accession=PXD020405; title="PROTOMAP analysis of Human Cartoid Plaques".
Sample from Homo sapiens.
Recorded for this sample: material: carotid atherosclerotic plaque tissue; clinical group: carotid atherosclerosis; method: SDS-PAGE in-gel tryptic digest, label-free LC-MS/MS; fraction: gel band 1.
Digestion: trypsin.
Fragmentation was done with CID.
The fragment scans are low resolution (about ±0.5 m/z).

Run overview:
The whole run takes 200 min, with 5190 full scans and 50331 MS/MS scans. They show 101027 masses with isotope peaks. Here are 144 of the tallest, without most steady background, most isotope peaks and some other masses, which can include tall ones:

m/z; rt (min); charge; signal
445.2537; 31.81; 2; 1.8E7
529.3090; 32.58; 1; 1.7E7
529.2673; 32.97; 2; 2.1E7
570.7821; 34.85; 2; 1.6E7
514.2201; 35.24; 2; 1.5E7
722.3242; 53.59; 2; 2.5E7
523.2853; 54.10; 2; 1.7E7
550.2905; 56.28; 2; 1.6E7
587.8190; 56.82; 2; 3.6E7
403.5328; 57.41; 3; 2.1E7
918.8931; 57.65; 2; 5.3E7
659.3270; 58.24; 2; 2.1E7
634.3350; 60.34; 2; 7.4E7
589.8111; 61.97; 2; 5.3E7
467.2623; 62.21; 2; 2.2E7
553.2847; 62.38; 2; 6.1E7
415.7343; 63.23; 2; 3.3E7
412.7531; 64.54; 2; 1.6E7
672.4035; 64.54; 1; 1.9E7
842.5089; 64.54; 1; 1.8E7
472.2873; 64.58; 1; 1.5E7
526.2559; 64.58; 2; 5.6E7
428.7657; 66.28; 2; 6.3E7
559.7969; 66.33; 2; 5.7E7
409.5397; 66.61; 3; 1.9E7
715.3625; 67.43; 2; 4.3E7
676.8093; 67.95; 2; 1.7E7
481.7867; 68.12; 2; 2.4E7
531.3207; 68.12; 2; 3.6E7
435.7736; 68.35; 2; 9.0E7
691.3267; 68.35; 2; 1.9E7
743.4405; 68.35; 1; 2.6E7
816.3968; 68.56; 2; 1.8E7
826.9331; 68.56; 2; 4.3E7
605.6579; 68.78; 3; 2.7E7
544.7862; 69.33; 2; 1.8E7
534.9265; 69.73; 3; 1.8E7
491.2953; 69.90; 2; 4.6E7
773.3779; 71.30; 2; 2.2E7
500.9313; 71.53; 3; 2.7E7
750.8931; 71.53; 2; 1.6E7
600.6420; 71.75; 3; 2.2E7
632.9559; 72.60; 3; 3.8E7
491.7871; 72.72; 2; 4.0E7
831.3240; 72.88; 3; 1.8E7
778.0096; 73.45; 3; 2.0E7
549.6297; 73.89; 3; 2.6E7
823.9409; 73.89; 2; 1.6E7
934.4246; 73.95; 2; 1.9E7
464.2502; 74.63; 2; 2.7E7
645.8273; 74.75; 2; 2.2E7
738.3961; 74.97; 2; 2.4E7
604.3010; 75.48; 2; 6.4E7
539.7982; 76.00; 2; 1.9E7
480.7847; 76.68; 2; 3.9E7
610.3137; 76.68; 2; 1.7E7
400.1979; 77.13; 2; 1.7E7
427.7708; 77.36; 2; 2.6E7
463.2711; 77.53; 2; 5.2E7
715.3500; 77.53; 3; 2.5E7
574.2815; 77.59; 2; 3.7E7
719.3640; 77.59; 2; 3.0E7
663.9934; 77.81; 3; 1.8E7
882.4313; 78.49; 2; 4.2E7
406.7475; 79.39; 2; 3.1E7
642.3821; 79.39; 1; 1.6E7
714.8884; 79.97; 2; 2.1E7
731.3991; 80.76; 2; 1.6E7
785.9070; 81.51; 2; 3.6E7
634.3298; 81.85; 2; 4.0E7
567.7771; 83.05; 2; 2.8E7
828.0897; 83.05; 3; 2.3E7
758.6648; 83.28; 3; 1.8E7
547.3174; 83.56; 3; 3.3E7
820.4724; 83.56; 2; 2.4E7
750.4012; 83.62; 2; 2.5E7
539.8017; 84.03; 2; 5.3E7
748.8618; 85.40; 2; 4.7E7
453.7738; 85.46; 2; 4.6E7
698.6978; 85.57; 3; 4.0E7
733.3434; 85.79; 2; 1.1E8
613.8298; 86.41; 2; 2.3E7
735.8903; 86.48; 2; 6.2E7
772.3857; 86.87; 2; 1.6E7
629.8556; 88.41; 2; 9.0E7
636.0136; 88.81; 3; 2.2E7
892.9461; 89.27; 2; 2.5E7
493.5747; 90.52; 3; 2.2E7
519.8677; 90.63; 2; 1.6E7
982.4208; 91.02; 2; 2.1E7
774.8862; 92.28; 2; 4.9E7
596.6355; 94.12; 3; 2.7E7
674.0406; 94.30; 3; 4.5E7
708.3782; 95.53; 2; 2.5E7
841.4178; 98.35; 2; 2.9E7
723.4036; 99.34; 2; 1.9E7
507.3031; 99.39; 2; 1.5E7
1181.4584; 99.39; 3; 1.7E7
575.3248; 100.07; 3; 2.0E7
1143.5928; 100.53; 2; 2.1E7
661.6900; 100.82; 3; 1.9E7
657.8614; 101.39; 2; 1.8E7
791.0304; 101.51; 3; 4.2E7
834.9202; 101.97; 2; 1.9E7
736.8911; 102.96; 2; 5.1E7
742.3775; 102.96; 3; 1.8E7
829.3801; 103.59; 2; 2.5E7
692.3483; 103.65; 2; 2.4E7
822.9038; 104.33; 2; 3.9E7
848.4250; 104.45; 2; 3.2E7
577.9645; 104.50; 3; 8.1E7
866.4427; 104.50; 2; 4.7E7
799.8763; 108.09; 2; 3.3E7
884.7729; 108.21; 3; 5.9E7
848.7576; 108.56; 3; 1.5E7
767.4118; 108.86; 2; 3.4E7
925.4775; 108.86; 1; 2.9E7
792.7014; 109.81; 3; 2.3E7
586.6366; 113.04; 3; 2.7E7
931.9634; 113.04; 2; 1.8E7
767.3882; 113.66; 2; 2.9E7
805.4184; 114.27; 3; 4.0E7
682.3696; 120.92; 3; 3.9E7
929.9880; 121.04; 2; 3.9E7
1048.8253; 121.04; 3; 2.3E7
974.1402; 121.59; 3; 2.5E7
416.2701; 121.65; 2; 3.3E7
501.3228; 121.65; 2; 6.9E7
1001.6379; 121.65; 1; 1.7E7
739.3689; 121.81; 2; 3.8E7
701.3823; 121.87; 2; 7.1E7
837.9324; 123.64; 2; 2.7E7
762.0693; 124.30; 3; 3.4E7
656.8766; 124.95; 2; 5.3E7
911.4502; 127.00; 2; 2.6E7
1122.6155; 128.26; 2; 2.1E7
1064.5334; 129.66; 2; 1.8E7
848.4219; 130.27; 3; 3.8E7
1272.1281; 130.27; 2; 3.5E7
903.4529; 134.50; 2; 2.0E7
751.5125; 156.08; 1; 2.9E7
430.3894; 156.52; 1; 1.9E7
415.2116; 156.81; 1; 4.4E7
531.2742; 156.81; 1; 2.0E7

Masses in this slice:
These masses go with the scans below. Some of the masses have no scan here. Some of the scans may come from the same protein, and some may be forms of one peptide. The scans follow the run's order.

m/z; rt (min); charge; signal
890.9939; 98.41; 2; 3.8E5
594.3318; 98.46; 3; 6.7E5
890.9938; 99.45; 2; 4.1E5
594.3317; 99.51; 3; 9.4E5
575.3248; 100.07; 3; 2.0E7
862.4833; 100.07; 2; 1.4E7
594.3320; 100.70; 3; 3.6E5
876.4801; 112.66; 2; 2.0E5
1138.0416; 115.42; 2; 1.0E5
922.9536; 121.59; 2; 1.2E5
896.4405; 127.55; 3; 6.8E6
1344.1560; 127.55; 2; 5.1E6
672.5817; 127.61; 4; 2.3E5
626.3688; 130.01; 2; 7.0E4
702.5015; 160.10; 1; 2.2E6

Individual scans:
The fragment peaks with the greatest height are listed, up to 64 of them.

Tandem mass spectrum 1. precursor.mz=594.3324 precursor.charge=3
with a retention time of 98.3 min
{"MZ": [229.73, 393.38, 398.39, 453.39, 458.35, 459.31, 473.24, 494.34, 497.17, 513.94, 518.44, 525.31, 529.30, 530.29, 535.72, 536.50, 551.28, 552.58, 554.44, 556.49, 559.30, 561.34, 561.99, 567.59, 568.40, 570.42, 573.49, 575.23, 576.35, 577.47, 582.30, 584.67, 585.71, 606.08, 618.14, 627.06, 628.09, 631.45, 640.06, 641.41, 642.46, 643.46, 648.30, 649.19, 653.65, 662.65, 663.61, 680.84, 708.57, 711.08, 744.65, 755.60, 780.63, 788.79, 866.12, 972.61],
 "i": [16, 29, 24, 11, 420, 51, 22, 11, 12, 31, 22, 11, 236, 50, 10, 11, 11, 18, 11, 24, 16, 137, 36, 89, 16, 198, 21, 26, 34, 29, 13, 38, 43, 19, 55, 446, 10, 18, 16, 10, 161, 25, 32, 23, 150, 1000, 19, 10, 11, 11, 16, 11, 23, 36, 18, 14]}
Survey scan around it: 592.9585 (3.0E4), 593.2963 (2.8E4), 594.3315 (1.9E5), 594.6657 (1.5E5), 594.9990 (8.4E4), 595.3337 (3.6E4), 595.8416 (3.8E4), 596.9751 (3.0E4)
Plausible peptides:
#1 KQSEPLEITLLAPE(+57.02)R (prob. 70%)
#2 another sequence or form (prob. 30%)
Protein: Tenascin (TNC, P24821), if the peptide is right
Annotation: 458.35 [y3], 529.30 [y4], 642.46 [y5], 473.24 [b4], 513.94 [b9^2+], 627.06 [b11^2+], 662.65 [b12^2+], 561.34 [b10-H2O^2+], 618.14 [b11-H2O^2+], 653.65 [b12-H2O^2+], 570.42 [b5 or b10^2+], 459.31 [y3 isotope], 530.29 [y4 isotope], 643.46 [y5 isotope]

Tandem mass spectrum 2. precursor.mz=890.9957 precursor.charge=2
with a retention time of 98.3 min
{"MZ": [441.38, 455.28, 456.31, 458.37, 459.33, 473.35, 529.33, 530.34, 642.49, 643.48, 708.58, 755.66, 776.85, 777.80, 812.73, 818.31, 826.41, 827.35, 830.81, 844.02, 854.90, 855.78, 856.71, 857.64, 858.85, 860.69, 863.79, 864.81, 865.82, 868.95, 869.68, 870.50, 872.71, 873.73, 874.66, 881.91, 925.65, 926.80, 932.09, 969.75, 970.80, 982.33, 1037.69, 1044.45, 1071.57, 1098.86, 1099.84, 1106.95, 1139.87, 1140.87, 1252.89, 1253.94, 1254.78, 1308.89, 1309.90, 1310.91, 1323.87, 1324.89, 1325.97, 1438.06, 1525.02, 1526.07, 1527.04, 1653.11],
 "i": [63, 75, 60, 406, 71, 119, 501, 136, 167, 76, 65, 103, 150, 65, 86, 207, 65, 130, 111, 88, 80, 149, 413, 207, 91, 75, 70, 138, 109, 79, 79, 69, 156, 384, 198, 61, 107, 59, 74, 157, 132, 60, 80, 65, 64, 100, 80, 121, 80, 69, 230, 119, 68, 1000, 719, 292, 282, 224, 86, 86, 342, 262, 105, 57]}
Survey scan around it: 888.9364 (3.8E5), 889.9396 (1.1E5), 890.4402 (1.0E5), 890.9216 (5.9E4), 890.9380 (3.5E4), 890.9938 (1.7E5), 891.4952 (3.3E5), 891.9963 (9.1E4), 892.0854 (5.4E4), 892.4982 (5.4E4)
Plausible peptides:
#1 KQSEPLEITLLAPE(+57.02)R (prob. 70%)
#2 another sequence or form (prob. 30%)
Protein: Tenascin (TNC, P24821), if the peptide is right
Annotation: 458.37 [y3], 529.33 [y4], 642.49 [y5], 755.66 [y6], 856.71 [y7], 969.75 [y8], 1098.86 [y9], 1308.89 [y11], 1438.06 [y12], 1525.02 [y13], 1653.11 [y14], 827.35 [y14^2+], 473.35 [b4], 925.65 [b8], 1139.87 [b10], 1252.89 [b11], 1323.87 [b12], 441.38 [y3-NH3], 455.28 [b4-H2O], 459.33 [y3 isotope], 530.34 [y4 isotope], 643.48 [y5 isotope], 857.64 [y7 isotope], 926.80 [b8 isotope], 1099.84 [y9 isotope], 1140.87 [b10 isotope], 1253.94 [b11 isotope], 1309.90 [y11 isotope], 1324.89 [b12 isotope], 1526.07 [y13 isotope]

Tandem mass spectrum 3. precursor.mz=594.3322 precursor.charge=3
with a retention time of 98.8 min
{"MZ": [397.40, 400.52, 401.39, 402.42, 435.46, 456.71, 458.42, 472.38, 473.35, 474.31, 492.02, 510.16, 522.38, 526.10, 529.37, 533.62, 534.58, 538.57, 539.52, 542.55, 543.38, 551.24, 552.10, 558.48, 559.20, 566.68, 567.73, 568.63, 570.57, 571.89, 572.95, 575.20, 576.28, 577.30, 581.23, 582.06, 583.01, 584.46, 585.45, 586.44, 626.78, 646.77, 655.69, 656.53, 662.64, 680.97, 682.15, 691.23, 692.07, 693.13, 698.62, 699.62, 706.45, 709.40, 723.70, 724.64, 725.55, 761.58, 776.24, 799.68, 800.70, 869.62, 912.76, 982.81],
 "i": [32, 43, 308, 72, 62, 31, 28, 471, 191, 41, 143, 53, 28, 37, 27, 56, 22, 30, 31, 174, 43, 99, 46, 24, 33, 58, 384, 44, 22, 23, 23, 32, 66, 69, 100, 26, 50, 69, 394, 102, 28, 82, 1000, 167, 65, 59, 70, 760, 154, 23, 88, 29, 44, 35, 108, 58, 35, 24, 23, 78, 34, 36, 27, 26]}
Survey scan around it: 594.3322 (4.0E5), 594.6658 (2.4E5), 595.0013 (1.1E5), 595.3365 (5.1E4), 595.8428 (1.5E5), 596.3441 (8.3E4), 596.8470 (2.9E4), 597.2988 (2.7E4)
Plausible peptides:
#1 KQSEPLE(+57.02)ITLLAPER (prob. 55%)
#2 KQSE(+57.02)PLEITLLAPER (prob. 5%)
#3 another sequence or form (prob. 40%)
The site of the modification is ambiguous.
Protein: Tenascin (TNC, P24821), if the peptide is right
Annotation (best match): 401.39 [y3], 472.38 [y4], 585.45 [y5], 698.62 [y6], 799.68 [y7], 912.76 [y8], 869.62 [b7], 492.02 [b8^2+], 542.55 [b9^2+], 655.69 [b11^2+], 691.23 [b12^2+], 646.77 [b11-H2O^2+ or y11-NH3^2+], 402.42 [y3 isotope], 586.44 [y5 isotope], 699.62 [y6 isotope], 800.70 [y7 isotope]

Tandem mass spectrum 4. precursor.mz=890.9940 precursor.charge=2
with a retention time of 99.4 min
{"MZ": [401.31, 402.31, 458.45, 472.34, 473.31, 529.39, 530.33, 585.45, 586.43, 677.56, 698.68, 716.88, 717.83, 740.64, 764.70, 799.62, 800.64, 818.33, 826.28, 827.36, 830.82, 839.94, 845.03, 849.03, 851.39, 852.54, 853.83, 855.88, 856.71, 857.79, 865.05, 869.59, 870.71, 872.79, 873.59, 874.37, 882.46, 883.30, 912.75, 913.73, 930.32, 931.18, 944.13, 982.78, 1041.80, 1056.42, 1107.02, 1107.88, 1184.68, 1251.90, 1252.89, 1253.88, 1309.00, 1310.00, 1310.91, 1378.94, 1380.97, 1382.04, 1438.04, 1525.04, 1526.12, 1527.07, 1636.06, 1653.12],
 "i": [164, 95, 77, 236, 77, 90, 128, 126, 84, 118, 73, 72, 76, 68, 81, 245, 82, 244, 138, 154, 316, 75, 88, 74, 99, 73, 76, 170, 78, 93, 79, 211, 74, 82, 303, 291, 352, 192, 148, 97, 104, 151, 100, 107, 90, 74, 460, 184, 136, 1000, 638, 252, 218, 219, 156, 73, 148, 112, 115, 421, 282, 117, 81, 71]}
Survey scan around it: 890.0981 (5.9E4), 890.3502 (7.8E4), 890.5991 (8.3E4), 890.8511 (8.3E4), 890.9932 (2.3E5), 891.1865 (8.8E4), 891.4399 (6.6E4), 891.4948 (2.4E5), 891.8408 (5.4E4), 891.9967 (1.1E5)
Plausible peptides:
#1 KQSE(+57.02)PLEITLLAPER (prob. 70%)
#2 another sequence or form (prob. 30%)
Protein: Tenascin (TNC, P24821), if the peptide is right
Annotation: 401.31 [y3], 472.34 [y4], 585.45 [y5], 698.68 [y6], 799.62 [y7], 912.75 [y8], 1041.80 [y9], 1251.90 [y11], 1438.04 [y12], 1525.04 [y13], 1653.12 [y14], 827.36 [y14^2+], 530.33 [b4], 740.64 [b6], 869.59 [b7], 982.78 [b8], 1310.00 [b11], 1380.97 [b12], 1636.06 [y14-NH3], 882.46 [parent-H2O^2+], 473.31 [y4 isotope], 800.64 [y7 isotope], 870.71 [b7 isotope], 913.73 [y8 isotope], 1252.89 [y11 isotope], 1310.91 [b11 isotope], 1382.04 [b12 isotope], 1526.12 [y13 isotope]

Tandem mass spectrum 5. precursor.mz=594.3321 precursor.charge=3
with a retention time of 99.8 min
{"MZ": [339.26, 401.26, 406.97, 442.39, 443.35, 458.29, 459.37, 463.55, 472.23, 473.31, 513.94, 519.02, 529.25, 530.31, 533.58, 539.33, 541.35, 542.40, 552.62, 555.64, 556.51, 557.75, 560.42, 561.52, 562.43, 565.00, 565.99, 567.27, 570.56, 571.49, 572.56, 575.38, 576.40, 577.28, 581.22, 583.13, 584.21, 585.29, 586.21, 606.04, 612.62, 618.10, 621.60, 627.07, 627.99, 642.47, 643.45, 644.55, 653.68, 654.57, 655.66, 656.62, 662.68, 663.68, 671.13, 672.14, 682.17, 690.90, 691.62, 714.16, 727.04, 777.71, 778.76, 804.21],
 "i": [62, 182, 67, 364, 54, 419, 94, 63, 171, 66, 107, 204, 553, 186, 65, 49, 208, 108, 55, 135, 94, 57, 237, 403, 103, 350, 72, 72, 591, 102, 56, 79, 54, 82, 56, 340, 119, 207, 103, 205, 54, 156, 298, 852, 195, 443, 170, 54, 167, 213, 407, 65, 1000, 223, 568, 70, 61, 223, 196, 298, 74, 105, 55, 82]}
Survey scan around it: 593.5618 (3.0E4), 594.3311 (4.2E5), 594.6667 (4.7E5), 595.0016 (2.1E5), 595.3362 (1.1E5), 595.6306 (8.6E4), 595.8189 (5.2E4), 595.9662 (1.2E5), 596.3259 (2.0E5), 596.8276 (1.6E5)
Plausible peptides:
#1 KQSEPLEITLLAPE(+57.02)R (prob. 40%)
#2 another sequence or form (prob. 60%)
Protein: Tenascin (TNC, P24821), if the peptide is right
Annotation: 458.29 [y3], 529.25 [y4], 642.47 [y5], 406.97 [b7^2+], 463.55 [b8^2+], 513.94 [b9^2+], 570.56 [b10^2+], 627.07 [b11^2+], 662.68 [b12^2+], 804.21 [b14^2+], 618.10 [b11-H2O^2+], 459.37 [y3 isotope], 530.31 [y4 isotope], 643.45 [y5 isotope]

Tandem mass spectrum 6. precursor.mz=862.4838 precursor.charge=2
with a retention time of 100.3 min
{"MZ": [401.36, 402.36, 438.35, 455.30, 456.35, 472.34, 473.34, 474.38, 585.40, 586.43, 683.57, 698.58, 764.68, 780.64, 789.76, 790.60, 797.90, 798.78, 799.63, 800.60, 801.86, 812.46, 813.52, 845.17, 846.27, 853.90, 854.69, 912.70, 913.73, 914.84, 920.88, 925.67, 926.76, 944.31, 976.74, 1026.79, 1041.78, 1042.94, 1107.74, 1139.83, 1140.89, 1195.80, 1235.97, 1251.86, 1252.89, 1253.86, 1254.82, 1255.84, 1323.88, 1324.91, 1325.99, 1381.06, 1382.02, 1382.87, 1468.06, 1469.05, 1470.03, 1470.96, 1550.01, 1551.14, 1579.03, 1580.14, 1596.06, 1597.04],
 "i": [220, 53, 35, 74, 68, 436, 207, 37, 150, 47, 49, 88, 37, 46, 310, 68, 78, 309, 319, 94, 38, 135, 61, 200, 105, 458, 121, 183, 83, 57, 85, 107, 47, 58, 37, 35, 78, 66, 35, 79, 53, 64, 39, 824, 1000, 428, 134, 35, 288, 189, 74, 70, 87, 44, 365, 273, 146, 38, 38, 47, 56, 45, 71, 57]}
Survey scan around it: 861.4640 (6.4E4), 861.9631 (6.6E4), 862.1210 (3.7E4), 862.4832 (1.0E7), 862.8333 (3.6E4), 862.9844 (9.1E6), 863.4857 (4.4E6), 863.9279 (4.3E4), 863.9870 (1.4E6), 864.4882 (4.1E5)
Plausible peptides:
#1 KQSEPLEITLLAPER (prob. 99%)
Protein: Tenascin (TNC, P24821)
Annotation: 401.36 [y3], 472.34 [y4], 585.40 [y5], 698.58 [y6], 799.63 [y7], 912.70 [y8], 1041.78 [y9], 1251.86 [y11], 1381.06 [y12], 1468.06 [y13], 1596.06 [y14], 798.78 [y14^2+], 473.34 [b4], 683.57 [b6], 812.46 [b7], 925.67 [b8], 1026.79 [b9], 1139.83 [b10], 1252.89 [b11], 1323.88 [b12], 1550.01 [b14], 1579.03 [y14-NH3], 789.76 [y14-H2O^2+], 1235.97 [b11-NH3], 853.90 [parent-H2O^2+], 402.36 [y3 isotope], 474.38 [b4 isotope], 586.43 [y5 isotope], 800.60 [y7 isotope], 813.52 [b7 isotope], 913.73 [y8 isotope], 926.76 [b8 isotope], 1042.94 [y9 isotope], 1140.89 [b10 isotope], 1253.86 [b11 isotope], 1324.91 [b12 isotope], 1469.05 [y13 isotope], 1580.14 [y14-NH3 isotope], 1597.04 [y14 isotope]

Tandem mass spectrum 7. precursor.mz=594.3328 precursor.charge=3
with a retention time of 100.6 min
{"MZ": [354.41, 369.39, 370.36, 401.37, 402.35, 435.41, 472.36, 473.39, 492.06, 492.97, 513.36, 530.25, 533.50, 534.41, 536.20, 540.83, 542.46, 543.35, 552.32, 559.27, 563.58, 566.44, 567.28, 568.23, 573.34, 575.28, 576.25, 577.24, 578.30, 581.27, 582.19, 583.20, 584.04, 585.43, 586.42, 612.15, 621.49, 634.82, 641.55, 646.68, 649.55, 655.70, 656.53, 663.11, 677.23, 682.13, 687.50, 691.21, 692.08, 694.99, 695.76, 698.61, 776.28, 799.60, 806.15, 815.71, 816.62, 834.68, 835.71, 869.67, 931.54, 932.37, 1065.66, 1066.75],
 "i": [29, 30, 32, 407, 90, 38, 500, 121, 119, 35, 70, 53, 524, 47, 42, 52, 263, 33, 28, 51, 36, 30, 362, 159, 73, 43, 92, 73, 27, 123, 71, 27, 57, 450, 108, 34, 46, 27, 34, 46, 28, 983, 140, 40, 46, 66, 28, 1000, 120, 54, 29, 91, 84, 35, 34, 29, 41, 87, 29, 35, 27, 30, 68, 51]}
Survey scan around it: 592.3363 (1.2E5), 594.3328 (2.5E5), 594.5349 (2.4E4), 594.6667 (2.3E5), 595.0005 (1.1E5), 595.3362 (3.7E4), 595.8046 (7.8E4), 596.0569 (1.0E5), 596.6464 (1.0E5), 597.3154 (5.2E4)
Plausible peptides:
#1 KQSE(+57.02)PLEITLLAPER (prob. 35%)
#2 KQSEPLE(+57.02)ITLLAPER (prob. 20%)
#3 (+57.02)-KQSEPLEITLLAPER (prob. 15%)
#4 another sequence or form (prob. 30%)
The site of the modification is ambiguous.
Protein: Tenascin (TNC, P24821), if the peptide is right
Annotation (best match): 401.37 [y3], 472.36 [y4], 585.43 [y5], 698.61 [y6], 799.60 [y7], 530.25 [b4], 869.67 [b7], 435.41 [b7^2+], 492.06 [b8^2+], 542.46 [b9^2+], 655.70 [b11^2+], 691.21 [b12^2+], 533.50 [b9-H2O^2+], 402.35 [y3 isotope], 473.39 [y4 isotope], 586.42 [y5 isotope]

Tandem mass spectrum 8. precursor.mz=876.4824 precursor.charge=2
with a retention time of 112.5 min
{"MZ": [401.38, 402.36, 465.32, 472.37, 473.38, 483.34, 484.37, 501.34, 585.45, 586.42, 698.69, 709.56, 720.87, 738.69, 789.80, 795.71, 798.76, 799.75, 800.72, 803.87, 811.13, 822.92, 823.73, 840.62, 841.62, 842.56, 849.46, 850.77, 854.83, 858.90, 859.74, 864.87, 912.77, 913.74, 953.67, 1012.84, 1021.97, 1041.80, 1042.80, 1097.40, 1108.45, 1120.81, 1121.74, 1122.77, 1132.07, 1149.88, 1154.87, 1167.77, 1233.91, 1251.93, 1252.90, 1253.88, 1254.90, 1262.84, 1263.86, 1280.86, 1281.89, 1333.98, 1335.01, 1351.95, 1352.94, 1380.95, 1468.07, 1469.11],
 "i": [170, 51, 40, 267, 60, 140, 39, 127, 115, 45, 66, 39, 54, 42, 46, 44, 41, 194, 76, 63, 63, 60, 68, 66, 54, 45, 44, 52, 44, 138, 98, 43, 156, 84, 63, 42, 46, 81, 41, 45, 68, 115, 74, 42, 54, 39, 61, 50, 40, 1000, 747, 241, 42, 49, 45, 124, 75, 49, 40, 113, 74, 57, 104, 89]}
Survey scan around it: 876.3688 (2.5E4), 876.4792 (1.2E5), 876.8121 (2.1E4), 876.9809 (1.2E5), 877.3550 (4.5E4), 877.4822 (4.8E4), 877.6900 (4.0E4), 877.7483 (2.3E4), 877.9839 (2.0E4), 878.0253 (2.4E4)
Relative to scan 6, this peptide measures about 28.00 Da heavier. The peaks in common include scan 6's y6, y7, y8, y9, y11, y12, y13 and y14^2+. Moved by the same mass: that scan's b4 to 501.34, b7 to 840.62, b8 to 953.67, b10 to 1167.77, b11 to 1280.86.
Plausible peptides:
#1 (+27.99)-KQSEPLEITLLAPER (prob. 85%)
#2 another sequence or form (prob. 15%)
Protein: Tenascin (TNC, P24821)
Annotation: 401.38 [y3], 472.37 [y4], 585.45 [y5], 698.69 [y6], 799.75 [y7], 912.77 [y8], 1041.80 [y9], 1154.87 [y10], 1251.93 [y11], 1380.95 [y12], 1468.07 [y13], 798.76 [y14^2+], 501.34 [b4], 840.62 [b7], 953.67 [b8], 1167.77 [b10], 1280.86 [b11], 1351.95 [b12], 1233.91 [y11-H2O], 483.34 [b4-H2O], 1149.88 [b10-H2O], 1262.84 [b11-H2O], 1333.98 [b12-H2O], 402.36 [y3 isotope], 586.42 [y5 isotope], 800.72 [y7 isotope], 913.74 [y8 isotope], 1042.80 [y9 isotope], 1252.90 [y11 isotope], 1281.89 [b11 isotope], 1352.94 [b12 isotope], 1469.11 [y13 isotope]

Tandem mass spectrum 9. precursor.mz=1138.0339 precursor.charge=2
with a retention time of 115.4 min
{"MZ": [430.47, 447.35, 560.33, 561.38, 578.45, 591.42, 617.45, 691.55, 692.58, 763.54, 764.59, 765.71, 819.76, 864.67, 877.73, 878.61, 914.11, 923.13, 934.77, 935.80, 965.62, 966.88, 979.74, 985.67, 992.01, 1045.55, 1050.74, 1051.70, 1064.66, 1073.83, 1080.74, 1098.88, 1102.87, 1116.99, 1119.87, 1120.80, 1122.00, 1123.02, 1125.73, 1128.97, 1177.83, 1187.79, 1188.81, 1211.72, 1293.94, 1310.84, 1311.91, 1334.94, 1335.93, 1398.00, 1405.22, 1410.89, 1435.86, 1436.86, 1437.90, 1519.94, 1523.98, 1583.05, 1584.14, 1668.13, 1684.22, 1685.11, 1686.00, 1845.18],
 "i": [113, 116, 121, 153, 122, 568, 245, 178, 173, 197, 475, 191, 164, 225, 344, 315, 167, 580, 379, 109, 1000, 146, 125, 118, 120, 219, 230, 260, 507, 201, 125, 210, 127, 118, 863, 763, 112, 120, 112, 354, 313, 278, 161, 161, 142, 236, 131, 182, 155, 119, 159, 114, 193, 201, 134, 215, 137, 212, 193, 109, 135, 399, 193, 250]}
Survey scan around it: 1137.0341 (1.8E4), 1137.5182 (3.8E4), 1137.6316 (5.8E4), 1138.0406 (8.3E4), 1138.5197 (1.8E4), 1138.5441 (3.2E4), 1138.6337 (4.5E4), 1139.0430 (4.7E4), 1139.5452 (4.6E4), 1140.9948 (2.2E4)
Plausible peptides:
#1 TEAEPEVDNLLVSDATPDGFR (prob. 99%)
Protein: Tenascin (TNC, P24821)
Annotation: 591.42 [y5], 763.54 [y7], 878.61 [y8], 965.62 [y9], 1064.66 [y10], 1177.83 [y11], 1519.94 [y14], 1845.18 [y17], 923.13 [y17^2+], 985.67 [b9], 1211.72 [b11], 1310.84 [b12], 1398.00 [b13], 1685.11 [b16], 1080.74 [b10-H2O], 1128.97 [parent-H2O^2+], 1311.91 [b12 isotope], 1686.00 [b16 isotope]

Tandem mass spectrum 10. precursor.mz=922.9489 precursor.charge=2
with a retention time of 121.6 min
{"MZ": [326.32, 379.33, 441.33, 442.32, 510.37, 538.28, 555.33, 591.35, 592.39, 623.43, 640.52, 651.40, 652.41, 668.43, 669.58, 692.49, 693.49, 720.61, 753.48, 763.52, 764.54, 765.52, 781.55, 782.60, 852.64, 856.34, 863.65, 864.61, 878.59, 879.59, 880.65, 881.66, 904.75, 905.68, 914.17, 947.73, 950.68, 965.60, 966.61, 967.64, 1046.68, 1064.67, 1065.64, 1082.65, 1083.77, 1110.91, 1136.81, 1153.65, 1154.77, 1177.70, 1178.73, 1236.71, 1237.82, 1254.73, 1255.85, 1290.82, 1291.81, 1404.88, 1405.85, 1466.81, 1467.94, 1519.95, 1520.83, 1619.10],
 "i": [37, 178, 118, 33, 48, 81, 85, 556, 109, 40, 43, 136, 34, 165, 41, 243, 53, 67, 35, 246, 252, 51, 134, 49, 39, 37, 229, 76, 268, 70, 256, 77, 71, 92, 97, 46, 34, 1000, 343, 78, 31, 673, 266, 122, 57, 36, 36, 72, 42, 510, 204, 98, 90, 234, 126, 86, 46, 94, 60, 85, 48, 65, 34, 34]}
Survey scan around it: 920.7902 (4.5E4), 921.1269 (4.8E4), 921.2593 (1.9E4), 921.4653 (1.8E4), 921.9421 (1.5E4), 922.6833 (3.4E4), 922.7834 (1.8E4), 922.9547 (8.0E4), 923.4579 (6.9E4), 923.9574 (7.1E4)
Against scan 9, the neutral mass is about 430.17 Da lighter. The peaks in common include that scan's y5, y8, y9, y10, y11 and y14. Shifted by that mass: that scan's b9 to 555.33 (b5 here), b11 to 781.55 (b7 here), b12 to 880.65 (b8 here), b13 to 967.64 (b9 here), b16 to 1254.73 (b12 here).
Plausible peptides:
#1 PEVDNLLVSDATPDGFR (prob. 90%)
Protein: Tenascin (TNC, P24821)
Annotation: 379.33 [y3], 591.35 [y5], 692.49 [y6], 878.59 [y8], 965.60 [y9], 1064.67 [y10], 1177.70 [y11], 1290.82 [y12], 1404.88 [y13], 1519.95 [y14], 326.32 [b3], 441.33 [b4], 555.33 [b5], 668.43 [b6], 781.55 [b7], 880.65 [b8], 967.64 [b9], 1082.65 [b10], 1153.65 [b11], 1254.73 [b12], 1466.81 [b14], 1046.68 [y10-H2O], 538.28 [b5-NH3], 651.40 [b6-NH3], 764.54 [b7-NH3], 863.65 [b8-NH3], 950.68 [b9-NH3], 1136.81 [b11-NH3], 1236.71 [b12-H2O], 640.52 [a6], 753.48 [a7], 852.64 [a8], 763.52 [y7 or b7-H2O], 914.17 [parent-H2O^2+], 442.32 [b4 isotope], 592.39 [y5 isotope], 652.41 [b6-NH3 isotope], 669.58 [b6 isotope], 693.49 [y6 isotope], 765.52 [b7-NH3 isotope], 782.60 [b7 isotope], 864.61 [b8-NH3 isotope], 879.59 [y8 isotope], 881.66 [b8 isotope], 966.61 [y9 isotope], 1083.77 [b10 isotope], 1154.77 [b11 isotope], 1178.73 [y11 isotope], 1237.82 [b12-H2O isotope], 1255.85 [b12 isotope], 1291.81 [y12 isotope], 1405.85 [y13 isotope], 1467.94 [b14 isotope], 1520.83 [y14 isotope]

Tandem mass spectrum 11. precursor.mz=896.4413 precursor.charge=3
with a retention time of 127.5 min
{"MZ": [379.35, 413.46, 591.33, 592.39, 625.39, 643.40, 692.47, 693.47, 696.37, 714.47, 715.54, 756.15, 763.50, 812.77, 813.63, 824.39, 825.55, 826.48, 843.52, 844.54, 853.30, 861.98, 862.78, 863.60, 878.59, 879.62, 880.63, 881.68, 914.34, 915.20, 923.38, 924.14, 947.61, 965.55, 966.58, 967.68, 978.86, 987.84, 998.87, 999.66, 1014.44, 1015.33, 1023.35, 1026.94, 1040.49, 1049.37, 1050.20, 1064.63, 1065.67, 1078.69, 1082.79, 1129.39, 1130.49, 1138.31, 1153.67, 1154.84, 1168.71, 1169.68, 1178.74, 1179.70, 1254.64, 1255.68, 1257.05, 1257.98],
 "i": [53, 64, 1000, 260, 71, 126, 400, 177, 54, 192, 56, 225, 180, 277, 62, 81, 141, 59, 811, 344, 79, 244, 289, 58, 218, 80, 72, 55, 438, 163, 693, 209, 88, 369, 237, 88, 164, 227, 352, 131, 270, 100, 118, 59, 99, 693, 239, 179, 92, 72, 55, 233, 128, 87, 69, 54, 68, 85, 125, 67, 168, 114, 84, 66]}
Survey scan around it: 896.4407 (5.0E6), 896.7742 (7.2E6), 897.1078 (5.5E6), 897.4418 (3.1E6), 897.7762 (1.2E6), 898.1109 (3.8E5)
Compared with scan 9, the neutral mass is about 412.25 Da heavier. Recurring here: scan 9's y5, y7, y8, y9, y10 and y17^2+.
Plausible peptides:
#1 AEIVTEAEPEVDNLLVSDATPDGFR (prob. 99%)
Protein: Tenascin (TNC, P24821)
Annotation: 379.35 [y3], 591.33 [y5], 692.47 [y6], 763.50 [y7], 878.59 [y8], 965.55 [y9], 1064.63 [y10], 923.38 [y17^2+], 987.84 [y18^2+], 1023.35 [y19^2+], 1138.31 [y21^2+], 413.46 [b4], 643.40 [b6], 714.47 [b7], 843.52 [b8], 1168.71 [b11], 756.15 [b14^2+], 812.77 [b15^2+], 861.98 [b16^2+], 998.87 [b19^2+], 1049.37 [b20^2+], 947.61 [y9-H2O], 1078.69 [y20-H2O^2+], 1178.74 [y22-H2O^2+], 625.39 [b6-H2O], 696.37 [b7-H2O], 825.55 [b8-H2O], 592.39 [y5 isotope], 693.47 [y6 isotope], 715.54 [b7 isotope], 826.48 [b8-H2O isotope], 844.54 [b8 isotope], 879.62 [y8 isotope], 966.58 [y9 isotope], 1065.67 [y10 isotope]

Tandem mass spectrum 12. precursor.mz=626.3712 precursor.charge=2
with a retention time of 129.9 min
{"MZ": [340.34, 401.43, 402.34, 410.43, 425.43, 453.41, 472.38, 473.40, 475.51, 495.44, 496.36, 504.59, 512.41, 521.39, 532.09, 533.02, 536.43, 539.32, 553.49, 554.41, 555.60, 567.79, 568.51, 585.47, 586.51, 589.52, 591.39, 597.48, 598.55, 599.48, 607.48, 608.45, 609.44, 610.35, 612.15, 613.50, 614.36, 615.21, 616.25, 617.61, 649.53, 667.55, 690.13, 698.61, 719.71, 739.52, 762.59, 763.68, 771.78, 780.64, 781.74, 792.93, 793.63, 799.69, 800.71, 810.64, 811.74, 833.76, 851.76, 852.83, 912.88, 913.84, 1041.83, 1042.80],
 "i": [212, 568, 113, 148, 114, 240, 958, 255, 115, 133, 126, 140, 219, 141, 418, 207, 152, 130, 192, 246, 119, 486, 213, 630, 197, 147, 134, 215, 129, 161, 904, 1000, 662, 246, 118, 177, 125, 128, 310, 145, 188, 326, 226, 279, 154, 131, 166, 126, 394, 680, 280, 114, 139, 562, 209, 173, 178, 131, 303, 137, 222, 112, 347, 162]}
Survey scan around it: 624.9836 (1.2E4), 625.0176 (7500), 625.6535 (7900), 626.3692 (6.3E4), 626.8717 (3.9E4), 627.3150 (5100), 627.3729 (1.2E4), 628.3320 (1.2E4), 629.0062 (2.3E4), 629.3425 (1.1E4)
Compared with scan 6, the neutral mass is about 472.23 Da lighter. Shared peaks include that scan's y3, y4, y5, y6, y7 and y9. Shifted by that mass: that scan's b7 to 340.34 (b3 here), b8 to 453.41 (b4 here), b9 to 554.41 (b5 here), b10 to 667.55 (b6 here), b11 to 780.64 (b7 here).
Plausible peptides:
#1 PLEITLLAPER (prob. 99%)
Protein: Tenascin (TNC, P24821)
Annotation: 401.43 [y3], 472.38 [y4], 585.47 [y5], 698.61 [y6], 799.69 [y7], 1041.83 [y9], 340.34 [b3], 453.41 [b4], 554.41 [b5], 667.55 [b6], 780.64 [b7], 851.76 [b8], 568.51 [y5-NH3], 536.43 [b5-H2O], 649.53 [b6-H2O], 762.59 [b7-H2O], 833.76 [b8-H2O], 425.43 [a4], 617.61 [parent-H2O^2+], 402.34 [y3 isotope], 473.40 [y4 isotope], 555.60 [b5 isotope], 586.51 [y5 isotope], 781.74 [b7 isotope], 800.71 [y7 isotope], 852.83 [b8 isotope], 1042.80 [y9 isotope]

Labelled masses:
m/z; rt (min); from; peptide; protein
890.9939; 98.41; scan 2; KQSEPLEITLLAPE(+57.02)R (uncertain); TNC, if the peptide is right
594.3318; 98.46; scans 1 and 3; KQSEPLEITLLAPE(+57.02)R (uncertain); TNC, if the peptide is right
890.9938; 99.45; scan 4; KQSE(+57.02)PLEITLLAPER (uncertain); TNC, if the peptide is right
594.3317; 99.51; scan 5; KQSEPLEITLLAPE(+57.02)R (only a guess); TNC, if the peptide is right
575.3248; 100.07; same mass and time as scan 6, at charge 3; KQSEPLEITLLAPER; TNC
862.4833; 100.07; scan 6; KQSEPLEITLLAPER; TNC
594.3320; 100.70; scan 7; KQSE(+57.02)PLEITLLAPER (only a guess); TNC, if the peptide is right
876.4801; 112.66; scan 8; (+27.99)-KQSEPLEITLLAPER; TNC
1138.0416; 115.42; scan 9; TEAEPEVDNLLVSDATPDGFR; TNC
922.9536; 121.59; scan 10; PEVDNLLVSDATPDGFR; TNC
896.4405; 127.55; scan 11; AEIVTEAEPEVDNLLVSDATPDGFR; TNC
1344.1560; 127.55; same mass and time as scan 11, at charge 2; AEIVTEAEPEVDNLLVSDATPDGFR; TNC
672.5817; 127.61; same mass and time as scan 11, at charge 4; AEIVTEAEPEVDNLLVSDATPDGFR; TNC
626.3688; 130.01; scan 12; PLEITLLAPER; TNC
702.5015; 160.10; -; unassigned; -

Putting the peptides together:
- Scans 6, 8, 9, 10, 11 and 12: 5 peptides of Tenascin (TNC, P24821). These scans cover residues 1613-1637 and 1659-1673 of its 2201 residues. Scans 1, 2, 3, 4, 5 and 7 may belong here too.